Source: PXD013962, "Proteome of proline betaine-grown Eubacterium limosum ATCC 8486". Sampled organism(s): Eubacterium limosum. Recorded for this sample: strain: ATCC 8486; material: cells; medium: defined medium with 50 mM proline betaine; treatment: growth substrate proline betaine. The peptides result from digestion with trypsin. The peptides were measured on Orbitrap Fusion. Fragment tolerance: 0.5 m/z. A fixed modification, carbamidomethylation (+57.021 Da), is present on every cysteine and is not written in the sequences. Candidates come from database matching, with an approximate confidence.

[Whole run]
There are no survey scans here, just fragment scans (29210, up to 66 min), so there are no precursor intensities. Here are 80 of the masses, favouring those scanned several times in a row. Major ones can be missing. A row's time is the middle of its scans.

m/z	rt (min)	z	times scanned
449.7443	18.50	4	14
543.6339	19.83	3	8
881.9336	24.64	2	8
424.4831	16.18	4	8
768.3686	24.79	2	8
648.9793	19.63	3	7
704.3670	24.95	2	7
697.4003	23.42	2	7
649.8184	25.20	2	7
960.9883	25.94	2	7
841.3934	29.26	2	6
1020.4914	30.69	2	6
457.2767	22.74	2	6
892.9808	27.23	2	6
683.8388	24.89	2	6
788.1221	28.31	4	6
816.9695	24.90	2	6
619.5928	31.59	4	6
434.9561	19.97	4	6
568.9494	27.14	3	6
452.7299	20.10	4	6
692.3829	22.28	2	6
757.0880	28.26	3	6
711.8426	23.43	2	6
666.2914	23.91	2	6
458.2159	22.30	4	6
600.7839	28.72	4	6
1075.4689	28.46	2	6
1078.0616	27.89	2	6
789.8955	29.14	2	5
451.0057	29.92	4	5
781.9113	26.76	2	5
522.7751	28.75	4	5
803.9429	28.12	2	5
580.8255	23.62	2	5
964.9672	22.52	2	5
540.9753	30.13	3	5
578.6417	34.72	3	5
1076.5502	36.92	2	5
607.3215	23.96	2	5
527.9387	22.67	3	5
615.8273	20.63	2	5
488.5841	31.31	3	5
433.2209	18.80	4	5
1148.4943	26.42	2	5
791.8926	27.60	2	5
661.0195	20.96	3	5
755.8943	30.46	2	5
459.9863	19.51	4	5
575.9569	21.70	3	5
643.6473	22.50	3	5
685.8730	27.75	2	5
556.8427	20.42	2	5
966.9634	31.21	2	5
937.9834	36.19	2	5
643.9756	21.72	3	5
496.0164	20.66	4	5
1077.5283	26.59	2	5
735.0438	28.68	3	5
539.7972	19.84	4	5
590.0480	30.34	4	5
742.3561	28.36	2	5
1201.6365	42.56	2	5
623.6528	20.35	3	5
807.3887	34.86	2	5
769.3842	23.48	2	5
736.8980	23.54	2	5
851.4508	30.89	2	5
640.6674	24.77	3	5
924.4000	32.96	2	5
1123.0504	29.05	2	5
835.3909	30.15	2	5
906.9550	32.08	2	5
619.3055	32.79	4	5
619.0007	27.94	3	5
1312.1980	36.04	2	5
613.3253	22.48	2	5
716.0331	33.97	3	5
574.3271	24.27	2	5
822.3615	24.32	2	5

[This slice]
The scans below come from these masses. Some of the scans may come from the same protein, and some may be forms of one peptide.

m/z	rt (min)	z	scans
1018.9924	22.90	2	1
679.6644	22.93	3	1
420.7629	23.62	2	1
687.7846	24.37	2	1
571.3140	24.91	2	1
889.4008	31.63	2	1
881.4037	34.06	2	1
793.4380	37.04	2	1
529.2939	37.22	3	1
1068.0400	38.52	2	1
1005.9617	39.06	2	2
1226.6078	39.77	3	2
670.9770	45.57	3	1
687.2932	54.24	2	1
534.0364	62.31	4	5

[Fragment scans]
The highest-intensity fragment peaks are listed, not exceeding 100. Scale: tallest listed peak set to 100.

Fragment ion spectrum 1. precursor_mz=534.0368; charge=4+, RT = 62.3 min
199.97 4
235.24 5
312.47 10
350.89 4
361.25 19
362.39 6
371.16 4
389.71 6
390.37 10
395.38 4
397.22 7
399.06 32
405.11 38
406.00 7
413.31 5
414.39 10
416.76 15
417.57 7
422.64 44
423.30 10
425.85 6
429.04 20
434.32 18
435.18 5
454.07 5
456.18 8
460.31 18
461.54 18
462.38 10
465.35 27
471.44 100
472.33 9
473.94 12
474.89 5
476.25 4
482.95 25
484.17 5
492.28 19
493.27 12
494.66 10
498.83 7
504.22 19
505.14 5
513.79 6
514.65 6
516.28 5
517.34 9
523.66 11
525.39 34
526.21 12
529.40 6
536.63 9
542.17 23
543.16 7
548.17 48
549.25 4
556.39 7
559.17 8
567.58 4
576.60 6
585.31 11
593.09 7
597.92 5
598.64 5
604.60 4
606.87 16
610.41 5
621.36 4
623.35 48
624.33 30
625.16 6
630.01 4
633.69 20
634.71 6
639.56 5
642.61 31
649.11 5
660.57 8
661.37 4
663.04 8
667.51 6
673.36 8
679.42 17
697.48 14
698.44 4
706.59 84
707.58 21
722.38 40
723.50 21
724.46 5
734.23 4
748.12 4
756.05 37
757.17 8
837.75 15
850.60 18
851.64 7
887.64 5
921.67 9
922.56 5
Rank 1: unassigned

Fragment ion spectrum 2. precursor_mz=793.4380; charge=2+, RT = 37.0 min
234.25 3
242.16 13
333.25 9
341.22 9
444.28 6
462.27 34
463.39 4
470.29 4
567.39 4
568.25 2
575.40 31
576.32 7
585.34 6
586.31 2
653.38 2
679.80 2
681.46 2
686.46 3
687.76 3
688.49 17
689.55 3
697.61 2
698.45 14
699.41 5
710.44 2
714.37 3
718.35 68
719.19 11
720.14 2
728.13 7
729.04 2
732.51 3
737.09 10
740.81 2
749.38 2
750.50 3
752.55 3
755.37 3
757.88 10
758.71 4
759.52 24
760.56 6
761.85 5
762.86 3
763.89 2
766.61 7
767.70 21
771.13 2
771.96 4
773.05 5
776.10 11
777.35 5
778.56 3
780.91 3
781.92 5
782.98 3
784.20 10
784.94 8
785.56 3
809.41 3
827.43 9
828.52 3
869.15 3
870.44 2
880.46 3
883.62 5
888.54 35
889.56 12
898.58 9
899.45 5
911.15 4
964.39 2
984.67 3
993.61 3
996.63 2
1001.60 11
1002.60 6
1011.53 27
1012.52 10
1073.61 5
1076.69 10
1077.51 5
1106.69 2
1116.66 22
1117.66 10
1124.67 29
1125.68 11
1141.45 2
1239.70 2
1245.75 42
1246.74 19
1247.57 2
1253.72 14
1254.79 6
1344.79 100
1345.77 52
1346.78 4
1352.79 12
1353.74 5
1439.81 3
Rank 1: IQVEDIEALLEVSK (0.99)
From: Dihydrolipoamide acetyltransferase component of pyruvate dehydrogenase complex (B2M23_13210, A0AAC9W3U6)
Peaks accounted for: {"1344.79": "y12", "1345.77": "y12+i", "1245.75": "y11", "888.54": "y8", "462.27": "y4", "575.40": "y5", "1124.67": "b10", "1011.53": "b9", "759.52": "y7", "1116.66": "y10", "1246.74": "y11+i", "688.49": "y6", "1253.72": "b11", "698.45": "b6", "242.16": "b2", "889.56": "y8+i", "1352.79": "b12", "1001.60": "y9", "1125.68": "b10+i", "1012.52": "b9+i", "1117.66": "y10+i", "737.09": "y13(2+)", "333.25": "y3", "898.58": "b8", "827.43": "b7", "341.22": "b3", "576.32": "y5+i", "1254.79": "b11+i", "760.56": "y7+i", "1002.60": "y9+i", "444.28": "y4-H2O", "585.34": "b5", "1353.74": "b12+i", "699.41": "b6+i", "899.45": "b8+i", "463.39": "y4+i", "567.39": "b5-H2O", "470.29": "b4", "689.55": "y6+i", "1439.81": "b13", "880.46": "b8-H2O", "828.52": "b7+i", "993.61": "b9-H2O", "809.41": "b7-H2O", "234.25": "y2", "984.67": "y9-NH3", "681.46": "b6-NH3", "1106.69": "b10-H2O", "586.31": "b5+i"}

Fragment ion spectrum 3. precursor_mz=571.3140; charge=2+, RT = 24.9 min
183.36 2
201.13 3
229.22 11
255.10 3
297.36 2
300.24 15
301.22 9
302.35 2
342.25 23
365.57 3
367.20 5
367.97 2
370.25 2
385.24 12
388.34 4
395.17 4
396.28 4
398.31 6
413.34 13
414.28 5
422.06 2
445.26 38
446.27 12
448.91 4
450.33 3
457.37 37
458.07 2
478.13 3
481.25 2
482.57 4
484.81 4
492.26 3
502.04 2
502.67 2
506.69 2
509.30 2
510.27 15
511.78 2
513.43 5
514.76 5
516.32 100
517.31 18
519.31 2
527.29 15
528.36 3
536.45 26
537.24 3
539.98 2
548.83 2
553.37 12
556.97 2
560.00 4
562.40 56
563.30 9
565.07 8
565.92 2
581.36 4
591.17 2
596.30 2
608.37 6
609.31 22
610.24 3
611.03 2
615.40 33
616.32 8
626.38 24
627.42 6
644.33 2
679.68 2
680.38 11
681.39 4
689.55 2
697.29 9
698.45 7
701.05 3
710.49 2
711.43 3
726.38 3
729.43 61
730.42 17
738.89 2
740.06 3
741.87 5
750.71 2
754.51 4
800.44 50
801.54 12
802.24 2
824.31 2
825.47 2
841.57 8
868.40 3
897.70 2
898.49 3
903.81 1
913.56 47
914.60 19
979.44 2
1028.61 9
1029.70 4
Rank 1: IDLANVAGSGPK (0.99)
From: Dihydrolipoamide acetyltransferase component of pyruvate dehydrogenase complex (B2M23_13210, A0AAC9W3U6)
Peaks accounted for: {"516.32": "y6", "729.43": "y8", "562.40": "p-H2O(2+)", "800.44": "y9", "913.56": "y10", "445.26": "y5", "457.37": "y10(2+)", "615.40": "y7", "626.38": "b6", "342.25": "b3", "609.31": "b6-NH3", "914.60": "y10+i", "517.31": "y6+i", "730.42": "y8+i", "510.27": "b5-NH3", "527.29": "b5", "413.34": "b4", "801.54": "y9+i", "385.24": "a4", "446.27": "y5+i", "229.22": "b2", "680.38": "b7-NH3", "1028.61": "y11", "697.29": "b7", "301.22": "y3", "616.32": "y7+i", "841.57": "b9", "608.37": "b6-H2O", "627.42": "b6+i", "1029.70": "y11+i", "395.17": "b4-H2O", "388.34": "y4", "754.51": "b8", "681.39": "b7-NH3+i", "528.36": "b5+i", "201.13": "a2", "711.43": "y8-H2O", "610.24": "b6-NH3+i", "898.49": "b10", "509.30": "b5-H2O"}

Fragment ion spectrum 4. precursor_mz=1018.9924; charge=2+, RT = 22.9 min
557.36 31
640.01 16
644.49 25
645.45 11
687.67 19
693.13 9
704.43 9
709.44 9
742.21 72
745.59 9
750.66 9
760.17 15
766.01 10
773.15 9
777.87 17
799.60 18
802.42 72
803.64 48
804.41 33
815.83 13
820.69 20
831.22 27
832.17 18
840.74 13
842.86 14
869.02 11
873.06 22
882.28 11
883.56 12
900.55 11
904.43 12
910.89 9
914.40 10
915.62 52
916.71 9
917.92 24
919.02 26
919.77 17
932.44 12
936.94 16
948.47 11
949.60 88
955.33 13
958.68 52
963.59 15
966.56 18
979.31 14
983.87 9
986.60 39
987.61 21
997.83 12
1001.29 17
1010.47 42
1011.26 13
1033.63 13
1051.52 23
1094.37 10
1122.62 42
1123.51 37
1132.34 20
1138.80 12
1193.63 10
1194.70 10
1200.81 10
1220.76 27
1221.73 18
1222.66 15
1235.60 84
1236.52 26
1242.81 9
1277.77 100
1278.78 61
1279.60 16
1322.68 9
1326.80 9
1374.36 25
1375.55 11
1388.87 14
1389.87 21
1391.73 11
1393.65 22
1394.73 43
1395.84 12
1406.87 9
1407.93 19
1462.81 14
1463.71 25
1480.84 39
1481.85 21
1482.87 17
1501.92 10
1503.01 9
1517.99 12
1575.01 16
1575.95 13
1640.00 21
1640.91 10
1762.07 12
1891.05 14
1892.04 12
Rank 1: AETEAEEGPHAISASPLAEK (0.99)
From: Dihydrolipoamide acetyltransferase component of pyruvate dehydrogenase complex (B2M23_13210, A0AAC9W3U6)
Peaks accounted for: {"1277.77": "y13", "1235.60": "b12", "802.42": "y8", "1278.78": "y13+i", "915.62": "y9", "1010.47": "p-H2O(2+)", "1122.62": "b11", "1480.84": "b15", "986.60": "y10", "1123.51": "b11+i", "557.36": "y5", "1220.76": "y12", "1236.52": "b12+i", "919.02": "y18(2+)", "644.49": "y6", "1051.52": "b10", "1393.65": "b14", "987.61": "y10+i", "1481.85": "b15+i", "1221.73": "y12+i", "1462.81": "b15-H2O", "1891.05": "b19", "1892.04": "b19+i", "645.45": "y6+i", "914.40": "b9", "916.71": "y9+i", "1406.87": "y14", "1322.68": "b13"}

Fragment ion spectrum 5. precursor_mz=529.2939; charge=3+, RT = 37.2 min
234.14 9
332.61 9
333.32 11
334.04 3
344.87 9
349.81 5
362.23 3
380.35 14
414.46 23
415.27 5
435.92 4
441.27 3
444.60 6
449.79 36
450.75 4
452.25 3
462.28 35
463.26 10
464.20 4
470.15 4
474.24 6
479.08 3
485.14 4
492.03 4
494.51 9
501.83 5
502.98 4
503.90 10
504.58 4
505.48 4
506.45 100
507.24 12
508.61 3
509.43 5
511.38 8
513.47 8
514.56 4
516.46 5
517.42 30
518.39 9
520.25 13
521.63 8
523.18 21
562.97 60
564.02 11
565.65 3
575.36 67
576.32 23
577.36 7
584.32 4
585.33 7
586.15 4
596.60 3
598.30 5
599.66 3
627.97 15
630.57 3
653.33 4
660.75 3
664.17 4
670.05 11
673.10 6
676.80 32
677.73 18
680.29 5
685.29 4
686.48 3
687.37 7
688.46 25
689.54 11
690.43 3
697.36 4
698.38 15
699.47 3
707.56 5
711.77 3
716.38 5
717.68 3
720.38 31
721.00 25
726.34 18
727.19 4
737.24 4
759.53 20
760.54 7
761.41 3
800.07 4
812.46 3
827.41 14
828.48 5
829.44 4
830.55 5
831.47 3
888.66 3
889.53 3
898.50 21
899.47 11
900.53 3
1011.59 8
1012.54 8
The same neutral mass as scan 2, in a different charge state and at about the same time. The peaks in common include scan 2's b8, b9, y2, y3, y4, y5, y6 and y7.
Rank 1: IQVEDIEALLEVSK (0.99)
From: Dihydrolipoamide acetyltransferase component of pyruvate dehydrogenase complex (B2M23_13210, A0AAC9W3U6)
Peaks accounted for: {"506.45": "b9(2+)", "575.36": "y5", "562.97": "b10(2+)", "449.79": "b8(2+)", "462.28": "y4", "676.80": "b12(2+)", "720.38": "b13(2+)", "688.46": "y6", "576.32": "y5+i", "414.46": "b7(2+)", "898.50": "b8", "759.53": "y7", "698.38": "b6", "827.41": "b7", "380.35": "y7(2+)", "899.47": "b8+i", "689.54": "y6+i", "333.32": "y3", "463.26": "y4+i", "344.87": "y6(2+)", "234.14": "y2", "1011.59": "b9", "760.54": "y7+i", "585.33": "b5", "828.48": "b7+i", "699.47": "b6+i", "452.25": "b4-H2O"}

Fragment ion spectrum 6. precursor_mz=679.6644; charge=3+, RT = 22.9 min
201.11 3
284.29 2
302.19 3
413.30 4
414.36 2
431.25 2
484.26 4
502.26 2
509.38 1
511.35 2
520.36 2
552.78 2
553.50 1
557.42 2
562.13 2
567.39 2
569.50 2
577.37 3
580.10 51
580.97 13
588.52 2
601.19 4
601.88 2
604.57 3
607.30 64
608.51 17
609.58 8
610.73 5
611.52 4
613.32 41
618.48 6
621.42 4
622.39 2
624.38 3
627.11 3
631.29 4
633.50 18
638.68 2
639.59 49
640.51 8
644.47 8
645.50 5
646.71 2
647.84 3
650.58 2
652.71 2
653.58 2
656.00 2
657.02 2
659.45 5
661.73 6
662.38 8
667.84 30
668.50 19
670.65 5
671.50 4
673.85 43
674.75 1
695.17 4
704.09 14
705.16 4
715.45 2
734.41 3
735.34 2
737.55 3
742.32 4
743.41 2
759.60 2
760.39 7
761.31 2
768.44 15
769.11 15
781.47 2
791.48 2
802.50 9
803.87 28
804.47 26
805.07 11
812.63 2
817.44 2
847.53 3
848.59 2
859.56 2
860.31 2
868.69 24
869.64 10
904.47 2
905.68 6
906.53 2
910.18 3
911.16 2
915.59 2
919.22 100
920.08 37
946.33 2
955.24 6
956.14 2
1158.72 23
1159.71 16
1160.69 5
The same neutral mass as scan 4, in a different charge state and at about the same time. Recurring here: scan 4's y6, y8 and y18(2+).
Rank 1: AETEAEEGPHAISASPLAEK (0.99)
From: Dihydrolipoamide acetyltransferase component of pyruvate dehydrogenase complex (B2M23_13210, A0AAC9W3U6)
Peaks accounted for: {"919.22": "y18(2+)", "639.59": "y13(2+)", "673.85": "p-H2O(3+)", "613.32": "y18(3+) or b6-H2O", "803.87": "y16(2+)", "868.69": "y17(2+)", "768.44": "y15(2+)", "704.09": "y14(2+)", "802.50": "y8", "644.47": "y6", "760.39": "b7", "618.48": "b12(2+)", "742.32": "b7-H2O", "631.29": "b6", "484.26": "b5-H2O", "201.11": "b2", "302.19": "b3", "502.26": "b5", "431.25": "b4", "715.45": "y7", "743.41": "b7-H2O+i", "817.44": "b8", "761.31": "b7+i"}

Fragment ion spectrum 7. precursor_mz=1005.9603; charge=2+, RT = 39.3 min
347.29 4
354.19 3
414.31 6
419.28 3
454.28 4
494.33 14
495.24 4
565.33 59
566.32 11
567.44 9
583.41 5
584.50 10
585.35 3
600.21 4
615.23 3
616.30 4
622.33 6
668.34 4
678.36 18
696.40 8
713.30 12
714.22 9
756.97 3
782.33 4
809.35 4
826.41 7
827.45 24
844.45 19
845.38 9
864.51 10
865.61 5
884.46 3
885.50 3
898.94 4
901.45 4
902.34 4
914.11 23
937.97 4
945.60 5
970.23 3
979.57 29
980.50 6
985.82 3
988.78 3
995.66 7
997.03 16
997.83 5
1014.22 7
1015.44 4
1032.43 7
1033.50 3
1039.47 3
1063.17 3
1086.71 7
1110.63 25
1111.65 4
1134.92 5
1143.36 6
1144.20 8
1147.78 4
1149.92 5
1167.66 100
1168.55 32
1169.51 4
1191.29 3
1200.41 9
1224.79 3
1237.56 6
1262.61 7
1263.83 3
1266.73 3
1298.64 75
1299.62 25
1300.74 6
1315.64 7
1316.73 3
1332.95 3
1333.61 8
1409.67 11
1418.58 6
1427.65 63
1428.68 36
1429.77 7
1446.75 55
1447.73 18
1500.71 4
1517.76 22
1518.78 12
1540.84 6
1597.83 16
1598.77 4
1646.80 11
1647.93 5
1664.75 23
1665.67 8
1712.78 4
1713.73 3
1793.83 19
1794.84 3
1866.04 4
Rank 1: AINDGLEMGMDDAIAFEAK (0.99)
From: short-chain-enoyl-CoA hydratase (B2M23_01190, A0AAC9QRI4)
Peaks accounted for: {"1167.66": "y11", "1298.64": "y12", "1427.65": "y13", "565.33": "y5", "1446.75": "b14", "1428.68": "y13+i", "1168.55": "y11+i", "979.57": "y9", "1299.62": "y12+i", "1110.63": "y10", "827.45": "b8-NH3", "914.11": "y17(2+)", "1664.75": "b16", "1517.76": "b15", "1793.83": "b17", "844.45": "b8", "1447.73": "b14+i", "678.36": "y6", "1597.83": "y15", "997.03": "p-H2O(2+)", "494.33": "y4", "713.30": "b7", "1518.78": "b15+i", "1646.80": "b16-H2O", "1409.67": "y13-H2O", "864.51": "y8", "584.50": "b6 or y11(2+)", "845.38": "b8+i", "696.40": "b7-NH3", "1665.67": "b16+i", "1333.61": "b13", "1032.43": "b10", "826.41": "b8-H2O", "1262.61": "b12", "1315.64": "b13-H2O", "414.31": "b4", "980.50": "y9+i", "1540.84": "y14", "1647.93": "b16-H2O+i", "865.61": "y8+i", "1598.77": "y15+i", "1111.65": "y10+i", "1712.78": "y16", "495.24": "y4+i", "901.45": "b9", "347.29": "y3", "454.28": "b5-NH3", "1500.71": "b15-NH3", "1316.73": "b13-H2O+i", "1713.73": "y16+i", "1033.50": "b10+i", "1794.84": "b17+i", "884.46": "b9-NH3"}

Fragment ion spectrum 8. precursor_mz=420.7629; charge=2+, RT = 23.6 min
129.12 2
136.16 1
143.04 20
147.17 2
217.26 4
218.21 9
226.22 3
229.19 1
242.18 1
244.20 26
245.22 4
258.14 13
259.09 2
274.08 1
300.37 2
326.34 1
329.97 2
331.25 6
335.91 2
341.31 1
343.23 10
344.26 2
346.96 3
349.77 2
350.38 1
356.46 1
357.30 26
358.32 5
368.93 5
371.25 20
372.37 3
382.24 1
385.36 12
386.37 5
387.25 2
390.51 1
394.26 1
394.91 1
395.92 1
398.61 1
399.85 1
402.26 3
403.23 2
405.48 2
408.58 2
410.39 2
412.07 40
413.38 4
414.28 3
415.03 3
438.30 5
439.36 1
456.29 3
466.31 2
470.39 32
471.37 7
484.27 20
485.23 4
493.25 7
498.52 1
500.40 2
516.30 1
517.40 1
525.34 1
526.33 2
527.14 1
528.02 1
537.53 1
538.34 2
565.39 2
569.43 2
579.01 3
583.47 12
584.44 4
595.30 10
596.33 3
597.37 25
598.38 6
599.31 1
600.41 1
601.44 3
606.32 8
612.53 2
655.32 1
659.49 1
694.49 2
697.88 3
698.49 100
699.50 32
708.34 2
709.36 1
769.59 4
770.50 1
Rank 1: AADIILPK (0.99)
From: Dihydrolipoamide acetyltransferase component of pyruvate dehydrogenase complex (B2M23_13210, A0AAC9W3U6)
Peaks accounted for: {"698.49": "y6", "412.07": "p-H2O(2+)", "699.50": "y6+i", "470.39": "y4", "357.30": "y3", "244.20": "y2", "597.37": "b6", "371.25": "b4", "484.27": "b5", "143.04": "b2", "258.14": "b3", "583.47": "y5", "385.36": "y7(2+)", "343.23": "a4", "471.37": "y4+i", "598.38": "b6+i", "358.32": "y3+i", "584.44": "y5+i", "485.23": "b5+i", "769.59": "y7", "226.22": "y2-H2O", "456.29": "a5", "372.37": "b4+i", "466.31": "b5-H2O", "694.49": "b7", "770.50": "y7+i"}

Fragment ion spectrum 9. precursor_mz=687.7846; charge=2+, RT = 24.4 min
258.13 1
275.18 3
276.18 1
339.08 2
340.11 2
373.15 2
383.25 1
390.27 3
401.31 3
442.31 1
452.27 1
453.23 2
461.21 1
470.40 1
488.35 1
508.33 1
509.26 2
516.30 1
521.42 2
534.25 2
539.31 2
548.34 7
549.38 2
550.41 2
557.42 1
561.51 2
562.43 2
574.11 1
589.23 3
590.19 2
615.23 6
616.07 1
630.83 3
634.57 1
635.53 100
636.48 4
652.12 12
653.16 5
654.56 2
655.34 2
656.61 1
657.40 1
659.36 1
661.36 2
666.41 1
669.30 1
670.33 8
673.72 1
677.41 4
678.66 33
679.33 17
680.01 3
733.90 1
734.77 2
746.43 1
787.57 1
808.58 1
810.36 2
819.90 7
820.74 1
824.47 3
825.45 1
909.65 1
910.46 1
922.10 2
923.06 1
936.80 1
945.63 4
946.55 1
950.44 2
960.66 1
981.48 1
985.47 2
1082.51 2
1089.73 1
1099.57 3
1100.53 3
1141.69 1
Rank 1: Q[Deamidated]FGGCFESADQK (0.70) or other (0.30)
From: short-chain-enoyl-CoA hydratase (B2M23_01190, A0AAC9QRI4), if the peptide is right
Peaks accounted for: {"678.66": "p-H2O(2+)", "670.33": "a6", "548.34": "y5", "677.41": "y6", "824.47": "y7", "390.27": "y3", "275.18": "y2", "810.36": "b7-NH3", "1082.51": "b10-H2O", "549.38": "y5+i", "825.45": "y7+i"}

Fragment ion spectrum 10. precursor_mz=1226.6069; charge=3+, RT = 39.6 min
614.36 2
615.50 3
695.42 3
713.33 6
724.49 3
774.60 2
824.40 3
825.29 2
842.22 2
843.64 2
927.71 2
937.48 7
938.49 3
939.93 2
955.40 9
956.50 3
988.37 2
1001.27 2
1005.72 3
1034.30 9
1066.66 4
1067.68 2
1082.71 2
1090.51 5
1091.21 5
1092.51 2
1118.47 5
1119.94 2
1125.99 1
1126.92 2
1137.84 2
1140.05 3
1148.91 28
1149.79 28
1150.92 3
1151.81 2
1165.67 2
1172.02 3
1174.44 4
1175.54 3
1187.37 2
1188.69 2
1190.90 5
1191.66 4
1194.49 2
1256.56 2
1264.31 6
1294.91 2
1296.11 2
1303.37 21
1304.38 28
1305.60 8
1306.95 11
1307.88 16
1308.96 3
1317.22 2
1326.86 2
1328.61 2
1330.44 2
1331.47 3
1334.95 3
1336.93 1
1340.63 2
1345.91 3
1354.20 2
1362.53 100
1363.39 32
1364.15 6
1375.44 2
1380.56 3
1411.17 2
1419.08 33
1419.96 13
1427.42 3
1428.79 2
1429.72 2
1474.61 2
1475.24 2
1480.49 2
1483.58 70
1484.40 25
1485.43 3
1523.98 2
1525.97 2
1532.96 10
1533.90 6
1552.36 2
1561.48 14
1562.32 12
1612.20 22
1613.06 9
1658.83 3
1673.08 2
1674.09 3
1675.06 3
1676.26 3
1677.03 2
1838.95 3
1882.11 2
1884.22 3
Rank 1: YYETGVELPVFTVIGCIGEAGEQVPEHQTVSLR (0.90)
From: Dihydrolipoamide acetyltransferase component of pyruvate dehydrogenase complex (B2M23_13210, A0AAC9W3U6)
Peaks accounted for: {"1362.53": "y25(2+)", "1483.58": "y27(2+)", "1419.08": "y26(2+)", "1612.20": "y30(2+)", "1561.48": "y29(2+)", "1306.95": "b24(2+)", "1532.96": "y28(2+)", "1034.30": "y19(2+)", "955.40": "b8", "937.48": "b8-H2O", "713.33": "b6", "1264.31": "y23(2+)", "1090.51": "y20(2+)", "1190.90": "y22(2+)", "1066.66": "y9", "956.50": "b8+i", "824.40": "b7-H2O", "1140.05": "y21(2+)", "938.49": "b8-H2O+i", "1005.72": "y18(2+)", "695.42": "b6-H2O", "1067.68": "y9+i", "614.36": "b5", "825.29": "b7-H2O+i"}

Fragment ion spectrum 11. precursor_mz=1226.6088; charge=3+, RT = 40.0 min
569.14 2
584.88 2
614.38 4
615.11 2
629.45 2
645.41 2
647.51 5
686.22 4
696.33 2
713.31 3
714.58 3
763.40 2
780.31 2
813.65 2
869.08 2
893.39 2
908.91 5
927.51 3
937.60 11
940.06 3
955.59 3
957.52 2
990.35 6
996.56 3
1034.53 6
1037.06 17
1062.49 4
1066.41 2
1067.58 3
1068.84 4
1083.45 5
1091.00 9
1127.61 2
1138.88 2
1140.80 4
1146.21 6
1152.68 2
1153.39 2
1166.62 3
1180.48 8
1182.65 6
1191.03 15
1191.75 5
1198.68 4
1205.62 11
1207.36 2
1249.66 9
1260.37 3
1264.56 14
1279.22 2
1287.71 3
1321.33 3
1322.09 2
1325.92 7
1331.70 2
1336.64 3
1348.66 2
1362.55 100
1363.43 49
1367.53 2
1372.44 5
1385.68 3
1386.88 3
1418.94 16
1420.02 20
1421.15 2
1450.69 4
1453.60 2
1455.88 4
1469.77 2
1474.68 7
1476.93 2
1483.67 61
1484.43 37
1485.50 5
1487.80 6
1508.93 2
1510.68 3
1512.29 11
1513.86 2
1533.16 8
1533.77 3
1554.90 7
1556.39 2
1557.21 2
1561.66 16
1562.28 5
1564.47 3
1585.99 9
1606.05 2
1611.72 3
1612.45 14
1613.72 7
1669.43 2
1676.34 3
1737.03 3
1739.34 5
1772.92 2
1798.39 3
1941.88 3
Same precursor as scan 10 and at about the same time. The peaks in common include that scan's b8, y22(2+), y23(2+), y25(2+), y26(2+), y27(2+), y28(2+) and y29(2+).
Rank 1: YYETGVELPVFTVIGCIGEAGEQVPEHQTVSLR (0.90)
From: Dihydrolipoamide acetyltransferase component of pyruvate dehydrogenase complex (B2M23_13210, A0AAC9W3U6)
Peaks accounted for: {"1362.55": "y25(2+)", "1483.67": "y27(2+)", "1420.02": "b26(2+)", "1418.94": "y26(2+)", "1561.66": "y29(2+)", "1191.03": "y22(2+)", "1264.56": "y23(2+)", "937.60": "b8-H2O", "1091.00": "y20(2+) or b20-H2O(2+)", "1533.16": "y28(2+)", "614.38": "b5", "955.59": "b8", "1533.77": "y14-NH3", "1941.88": "b17", "1676.34": "y31(2+)", "713.31": "b6", "1737.03": "y16", "869.08": "y16(2+)"}

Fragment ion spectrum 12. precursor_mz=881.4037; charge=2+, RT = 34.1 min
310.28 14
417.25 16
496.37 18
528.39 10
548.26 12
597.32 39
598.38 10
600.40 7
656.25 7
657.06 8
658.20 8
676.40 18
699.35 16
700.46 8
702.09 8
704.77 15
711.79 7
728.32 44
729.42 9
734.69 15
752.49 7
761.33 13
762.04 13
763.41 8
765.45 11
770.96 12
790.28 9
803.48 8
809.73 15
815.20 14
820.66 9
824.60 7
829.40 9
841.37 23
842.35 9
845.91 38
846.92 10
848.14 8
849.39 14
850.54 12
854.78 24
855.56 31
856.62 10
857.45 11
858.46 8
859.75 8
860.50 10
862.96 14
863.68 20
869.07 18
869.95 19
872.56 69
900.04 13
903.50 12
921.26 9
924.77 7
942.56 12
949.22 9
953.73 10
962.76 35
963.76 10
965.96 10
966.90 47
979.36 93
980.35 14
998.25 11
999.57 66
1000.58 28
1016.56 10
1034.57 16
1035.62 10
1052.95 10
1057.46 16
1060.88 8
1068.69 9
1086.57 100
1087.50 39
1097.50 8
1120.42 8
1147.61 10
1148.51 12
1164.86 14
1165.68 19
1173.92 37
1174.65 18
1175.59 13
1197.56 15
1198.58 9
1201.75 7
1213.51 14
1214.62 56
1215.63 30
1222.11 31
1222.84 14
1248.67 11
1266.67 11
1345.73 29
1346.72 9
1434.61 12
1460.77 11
Rank 1: LGMDMQSGTIMTWYK (0.99)
From: Dihydrolipoamide acetyltransferase component of pyruvate dehydrogenase complex (B2M23_13210, A0AAC9W3U6)
Peaks accounted for: {"1086.57": "y9", "872.56": "p-H2O(2+)", "999.57": "y8", "1214.62": "y10", "728.32": "y5", "597.32": "y4", "1087.50": "y9+i", "1215.63": "y10+i", "1345.73": "y11", "1000.58": "y8+i", "841.37": "y6", "1165.68": "b11", "676.40": "b6", "496.37": "y3", "417.25": "b4", "1034.57": "b10", "1197.56": "y10-NH3", "310.28": "y2", "942.56": "y7", "1434.61": "b13-H2O", "1148.51": "b11-NH3", "903.50": "b9-H2O", "548.26": "b5", "1460.77": "y12", "1266.67": "b12", "1248.67": "b12-H2O", "1035.62": "b10+i", "1147.61": "b11-H2O", "1016.56": "b10-H2O", "598.38": "y4+i", "1346.72": "y11+i", "842.35": "y6+i", "1198.58": "y10-NH3+i", "921.26": "b9", "729.42": "y5+i", "763.41": "b7", "803.48": "b8-NH3", "824.60": "y6-NH3"}

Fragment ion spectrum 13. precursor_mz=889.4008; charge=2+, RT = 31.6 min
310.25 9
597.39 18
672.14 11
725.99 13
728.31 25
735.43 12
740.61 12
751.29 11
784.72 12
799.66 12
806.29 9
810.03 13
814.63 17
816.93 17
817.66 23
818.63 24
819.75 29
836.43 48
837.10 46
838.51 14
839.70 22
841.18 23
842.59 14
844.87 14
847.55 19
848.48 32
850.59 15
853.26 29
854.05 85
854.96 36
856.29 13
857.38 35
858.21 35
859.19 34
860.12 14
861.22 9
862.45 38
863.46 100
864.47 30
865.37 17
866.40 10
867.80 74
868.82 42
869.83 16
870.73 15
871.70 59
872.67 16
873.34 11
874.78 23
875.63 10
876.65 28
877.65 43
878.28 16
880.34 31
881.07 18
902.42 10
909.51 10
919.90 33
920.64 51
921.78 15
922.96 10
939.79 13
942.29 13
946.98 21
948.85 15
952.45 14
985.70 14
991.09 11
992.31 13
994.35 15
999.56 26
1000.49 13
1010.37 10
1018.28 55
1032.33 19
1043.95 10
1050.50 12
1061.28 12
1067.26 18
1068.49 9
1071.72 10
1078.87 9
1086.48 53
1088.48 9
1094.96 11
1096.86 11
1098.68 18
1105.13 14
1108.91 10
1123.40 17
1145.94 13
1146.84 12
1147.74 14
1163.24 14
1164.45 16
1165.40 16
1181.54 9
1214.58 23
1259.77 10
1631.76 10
Against scan 12, the neutral mass is about 15.99 Da heavier. Shared peaks include that scan's y2, y4, y5, y7, y8, y9 and y10. Moved by the same mass: scan 12's b10 to 1050.50, b11 to 1181.54.
Rank 1: LGMDM[Oxidation]QSGTIMTWYK (0.75) or LGM[Oxidation]DMQSGTIMTWYK (0.25)
The doubt is over which residue is modified.
From: Dihydrolipoamide acetyltransferase component of pyruvate dehydrogenase complex (B2M23_13210, A0AAC9W3U6)
Peaks accounted for, taking the likeliest candidate: {"1086.48": "y9", "836.43": "b8", "880.34": "p-H2O(2+)", "999.56": "y8", "728.31": "y5", "1214.58": "y10", "597.39": "y4", "1164.45": "b11-NH3", "942.29": "y7", "1000.49": "y8+i", "1050.50": "b10", "1631.76": "b14", "1181.54": "b11", "310.25": "y2"}

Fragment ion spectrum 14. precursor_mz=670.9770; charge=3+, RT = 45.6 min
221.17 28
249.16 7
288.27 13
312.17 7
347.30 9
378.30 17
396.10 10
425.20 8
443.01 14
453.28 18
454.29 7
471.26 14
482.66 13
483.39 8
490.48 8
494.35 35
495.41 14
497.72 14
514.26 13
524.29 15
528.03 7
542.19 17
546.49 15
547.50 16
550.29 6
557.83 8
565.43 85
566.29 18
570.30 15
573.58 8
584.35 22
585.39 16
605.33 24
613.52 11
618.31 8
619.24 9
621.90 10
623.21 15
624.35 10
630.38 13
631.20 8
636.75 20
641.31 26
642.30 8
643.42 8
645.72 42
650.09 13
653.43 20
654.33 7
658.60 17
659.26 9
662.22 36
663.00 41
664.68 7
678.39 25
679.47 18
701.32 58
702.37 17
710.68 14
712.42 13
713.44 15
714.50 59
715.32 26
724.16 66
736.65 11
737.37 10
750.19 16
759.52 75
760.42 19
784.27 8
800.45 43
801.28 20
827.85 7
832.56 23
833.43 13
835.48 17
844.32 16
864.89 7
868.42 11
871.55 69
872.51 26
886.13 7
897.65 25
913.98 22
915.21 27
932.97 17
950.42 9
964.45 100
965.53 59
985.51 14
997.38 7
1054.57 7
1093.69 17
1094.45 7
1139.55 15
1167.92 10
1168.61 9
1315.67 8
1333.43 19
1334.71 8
Same neutral mass as scan 7, at another charge, but 6 min later. Recurring here: scan 7's b7, b8, y3, y4, y5, y6 and y17(2+).
Rank 1: AINDGLEMGMDDAIAFEAK (0.99)
From: short-chain-enoyl-CoA hydratase (B2M23_01190, A0AAC9QRI4)
Peaks accounted for: {"565.43": "y5", "759.52": "b15(2+)", "724.16": "b14(2+)", "714.50": "y13(2+)", "494.35": "y4", "678.39": "y6", "897.65": "b17(2+)", "913.98": "y17(2+)", "584.35": "b6 or y11(2+)", "566.29": "y5+i", "453.28": "b5-H2O", "932.97": "b18(2+)", "844.32": "b8", "713.44": "b7", "471.26": "b5", "495.41": "y4+i", "650.09": "y12(2+)", "347.30": "y3", "490.48": "y9(2+)"}

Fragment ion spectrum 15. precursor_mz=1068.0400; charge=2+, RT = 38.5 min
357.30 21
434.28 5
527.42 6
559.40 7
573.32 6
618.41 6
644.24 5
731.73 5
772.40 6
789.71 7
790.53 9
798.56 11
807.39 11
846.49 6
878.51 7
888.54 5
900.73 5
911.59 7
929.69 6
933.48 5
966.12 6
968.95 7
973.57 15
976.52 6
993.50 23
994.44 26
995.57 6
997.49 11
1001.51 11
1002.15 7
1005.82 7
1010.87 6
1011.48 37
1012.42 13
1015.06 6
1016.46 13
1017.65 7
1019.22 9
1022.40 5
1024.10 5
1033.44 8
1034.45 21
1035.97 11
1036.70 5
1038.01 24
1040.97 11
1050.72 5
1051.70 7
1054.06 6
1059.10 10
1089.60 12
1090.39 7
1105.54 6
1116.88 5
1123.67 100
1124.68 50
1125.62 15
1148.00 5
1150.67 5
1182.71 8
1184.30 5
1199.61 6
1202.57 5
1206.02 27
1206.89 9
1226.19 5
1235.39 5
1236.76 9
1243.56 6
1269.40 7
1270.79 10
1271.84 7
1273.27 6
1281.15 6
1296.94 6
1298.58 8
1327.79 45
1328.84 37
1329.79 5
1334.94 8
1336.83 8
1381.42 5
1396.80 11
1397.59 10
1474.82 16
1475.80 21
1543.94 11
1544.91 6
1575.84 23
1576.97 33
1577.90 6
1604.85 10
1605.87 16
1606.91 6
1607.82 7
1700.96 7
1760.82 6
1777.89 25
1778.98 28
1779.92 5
Rank 1: unidentified

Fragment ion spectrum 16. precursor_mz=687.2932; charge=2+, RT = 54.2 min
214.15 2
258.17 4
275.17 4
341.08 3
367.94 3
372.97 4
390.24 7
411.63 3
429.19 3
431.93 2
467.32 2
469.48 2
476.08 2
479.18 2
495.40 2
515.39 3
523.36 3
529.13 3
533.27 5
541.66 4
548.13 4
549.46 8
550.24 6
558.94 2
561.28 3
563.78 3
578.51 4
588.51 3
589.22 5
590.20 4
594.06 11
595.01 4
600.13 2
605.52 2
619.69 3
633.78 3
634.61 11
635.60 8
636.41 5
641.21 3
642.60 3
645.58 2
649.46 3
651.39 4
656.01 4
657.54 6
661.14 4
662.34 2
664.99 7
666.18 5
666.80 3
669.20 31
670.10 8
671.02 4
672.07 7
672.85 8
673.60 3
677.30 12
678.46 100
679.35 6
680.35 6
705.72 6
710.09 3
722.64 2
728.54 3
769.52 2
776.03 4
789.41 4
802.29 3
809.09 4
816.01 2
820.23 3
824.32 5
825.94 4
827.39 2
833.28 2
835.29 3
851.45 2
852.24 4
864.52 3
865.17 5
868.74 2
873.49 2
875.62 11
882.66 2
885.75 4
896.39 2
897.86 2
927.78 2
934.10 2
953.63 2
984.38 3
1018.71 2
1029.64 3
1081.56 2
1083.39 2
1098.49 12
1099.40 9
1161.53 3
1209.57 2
Rank 1: QFGGCFESADQK (0.99)
From: short-chain-enoyl-CoA hydratase (B2M23_01190, A0AAC9QRI4)
Peaks accounted for: {"678.46": "p-H2O(2+)", "677.30": "y6", "1098.49": "y10", "824.32": "y7", "533.27": "b5-NH3", "275.17": "y2", "1209.57": "b11-H2O", "896.39": "b8-NH3"}

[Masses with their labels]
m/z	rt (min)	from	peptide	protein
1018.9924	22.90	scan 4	AETEAEEGPHAISASPLAEK	Dihydrolipoamide acetyltransferase component of pyruvate dehydrogenase complex (A0AAC9W3U6)
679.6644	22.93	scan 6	AETEAEEGPHAISASPLAEK	Dihydrolipoamide acetyltransferase component of pyruvate dehydrogenase complex (A0AAC9W3U6)
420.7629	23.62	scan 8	AADIILPK	Dihydrolipoamide acetyltransferase component of pyruvate dehydrogenase complex (A0AAC9W3U6)
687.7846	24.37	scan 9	Q[Deamidated]FGGCFESADQK (uncertain)	short-chain-enoyl-CoA hydratase (A0AAC9QRI4), if the peptide is right
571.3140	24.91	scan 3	IDLANVAGSGPK	Dihydrolipoamide acetyltransferase component of pyruvate dehydrogenase complex (A0AAC9W3U6)
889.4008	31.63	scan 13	LGMDM[Oxidation]QSGTIMTWYK (site uncertain)	Dihydrolipoamide acetyltransferase component of pyruvate dehydrogenase complex (A0AAC9W3U6)
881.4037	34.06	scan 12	LGMDMQSGTIMTWYK	Dihydrolipoamide acetyltransferase component of pyruvate dehydrogenase complex (A0AAC9W3U6)
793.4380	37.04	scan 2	IQVEDIEALLEVSK	Dihydrolipoamide acetyltransferase component of pyruvate dehydrogenase complex (A0AAC9W3U6)
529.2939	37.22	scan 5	IQVEDIEALLEVSK	Dihydrolipoamide acetyltransferase component of pyruvate dehydrogenase complex (A0AAC9W3U6)
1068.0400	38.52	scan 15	not assigned	-
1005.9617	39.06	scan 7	AINDGLEMGMDDAIAFEAK	short-chain-enoyl-CoA hydratase (A0AAC9QRI4)
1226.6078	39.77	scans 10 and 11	YYETGVELPVFTVIGCIGEAGEQVPEHQTVSLR	Dihydrolipoamide acetyltransferase component of pyruvate dehydrogenase complex (A0AAC9W3U6)
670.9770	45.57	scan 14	AINDGLEMGMDDAIAFEAK	short-chain-enoyl-CoA hydratase (A0AAC9QRI4)
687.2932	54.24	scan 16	QFGGCFESADQK	short-chain-enoyl-CoA hydratase (A0AAC9QRI4)
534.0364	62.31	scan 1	not assigned	-

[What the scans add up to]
- Scans 2, 3, 4, 5, 6, 8, 10, 11, 12 and 13: 6 peptides of Dihydrolipoamide acetyltransferase component of pyruvate dehydrogenase complex (B2M23_13210, A0AAC9W3U6). These scans cover residues 2-24, 60-92, 142-153, 156-169 and 265-284 of its 625 residues.
- Scans 7, 14 and 16: 2 peptides of short-chain-enoyl-CoA hydratase (B2M23_01190, A0AAC9QRI4). These scans cover residues 210-240 of its 258 residues. Scan 9 may belong here too.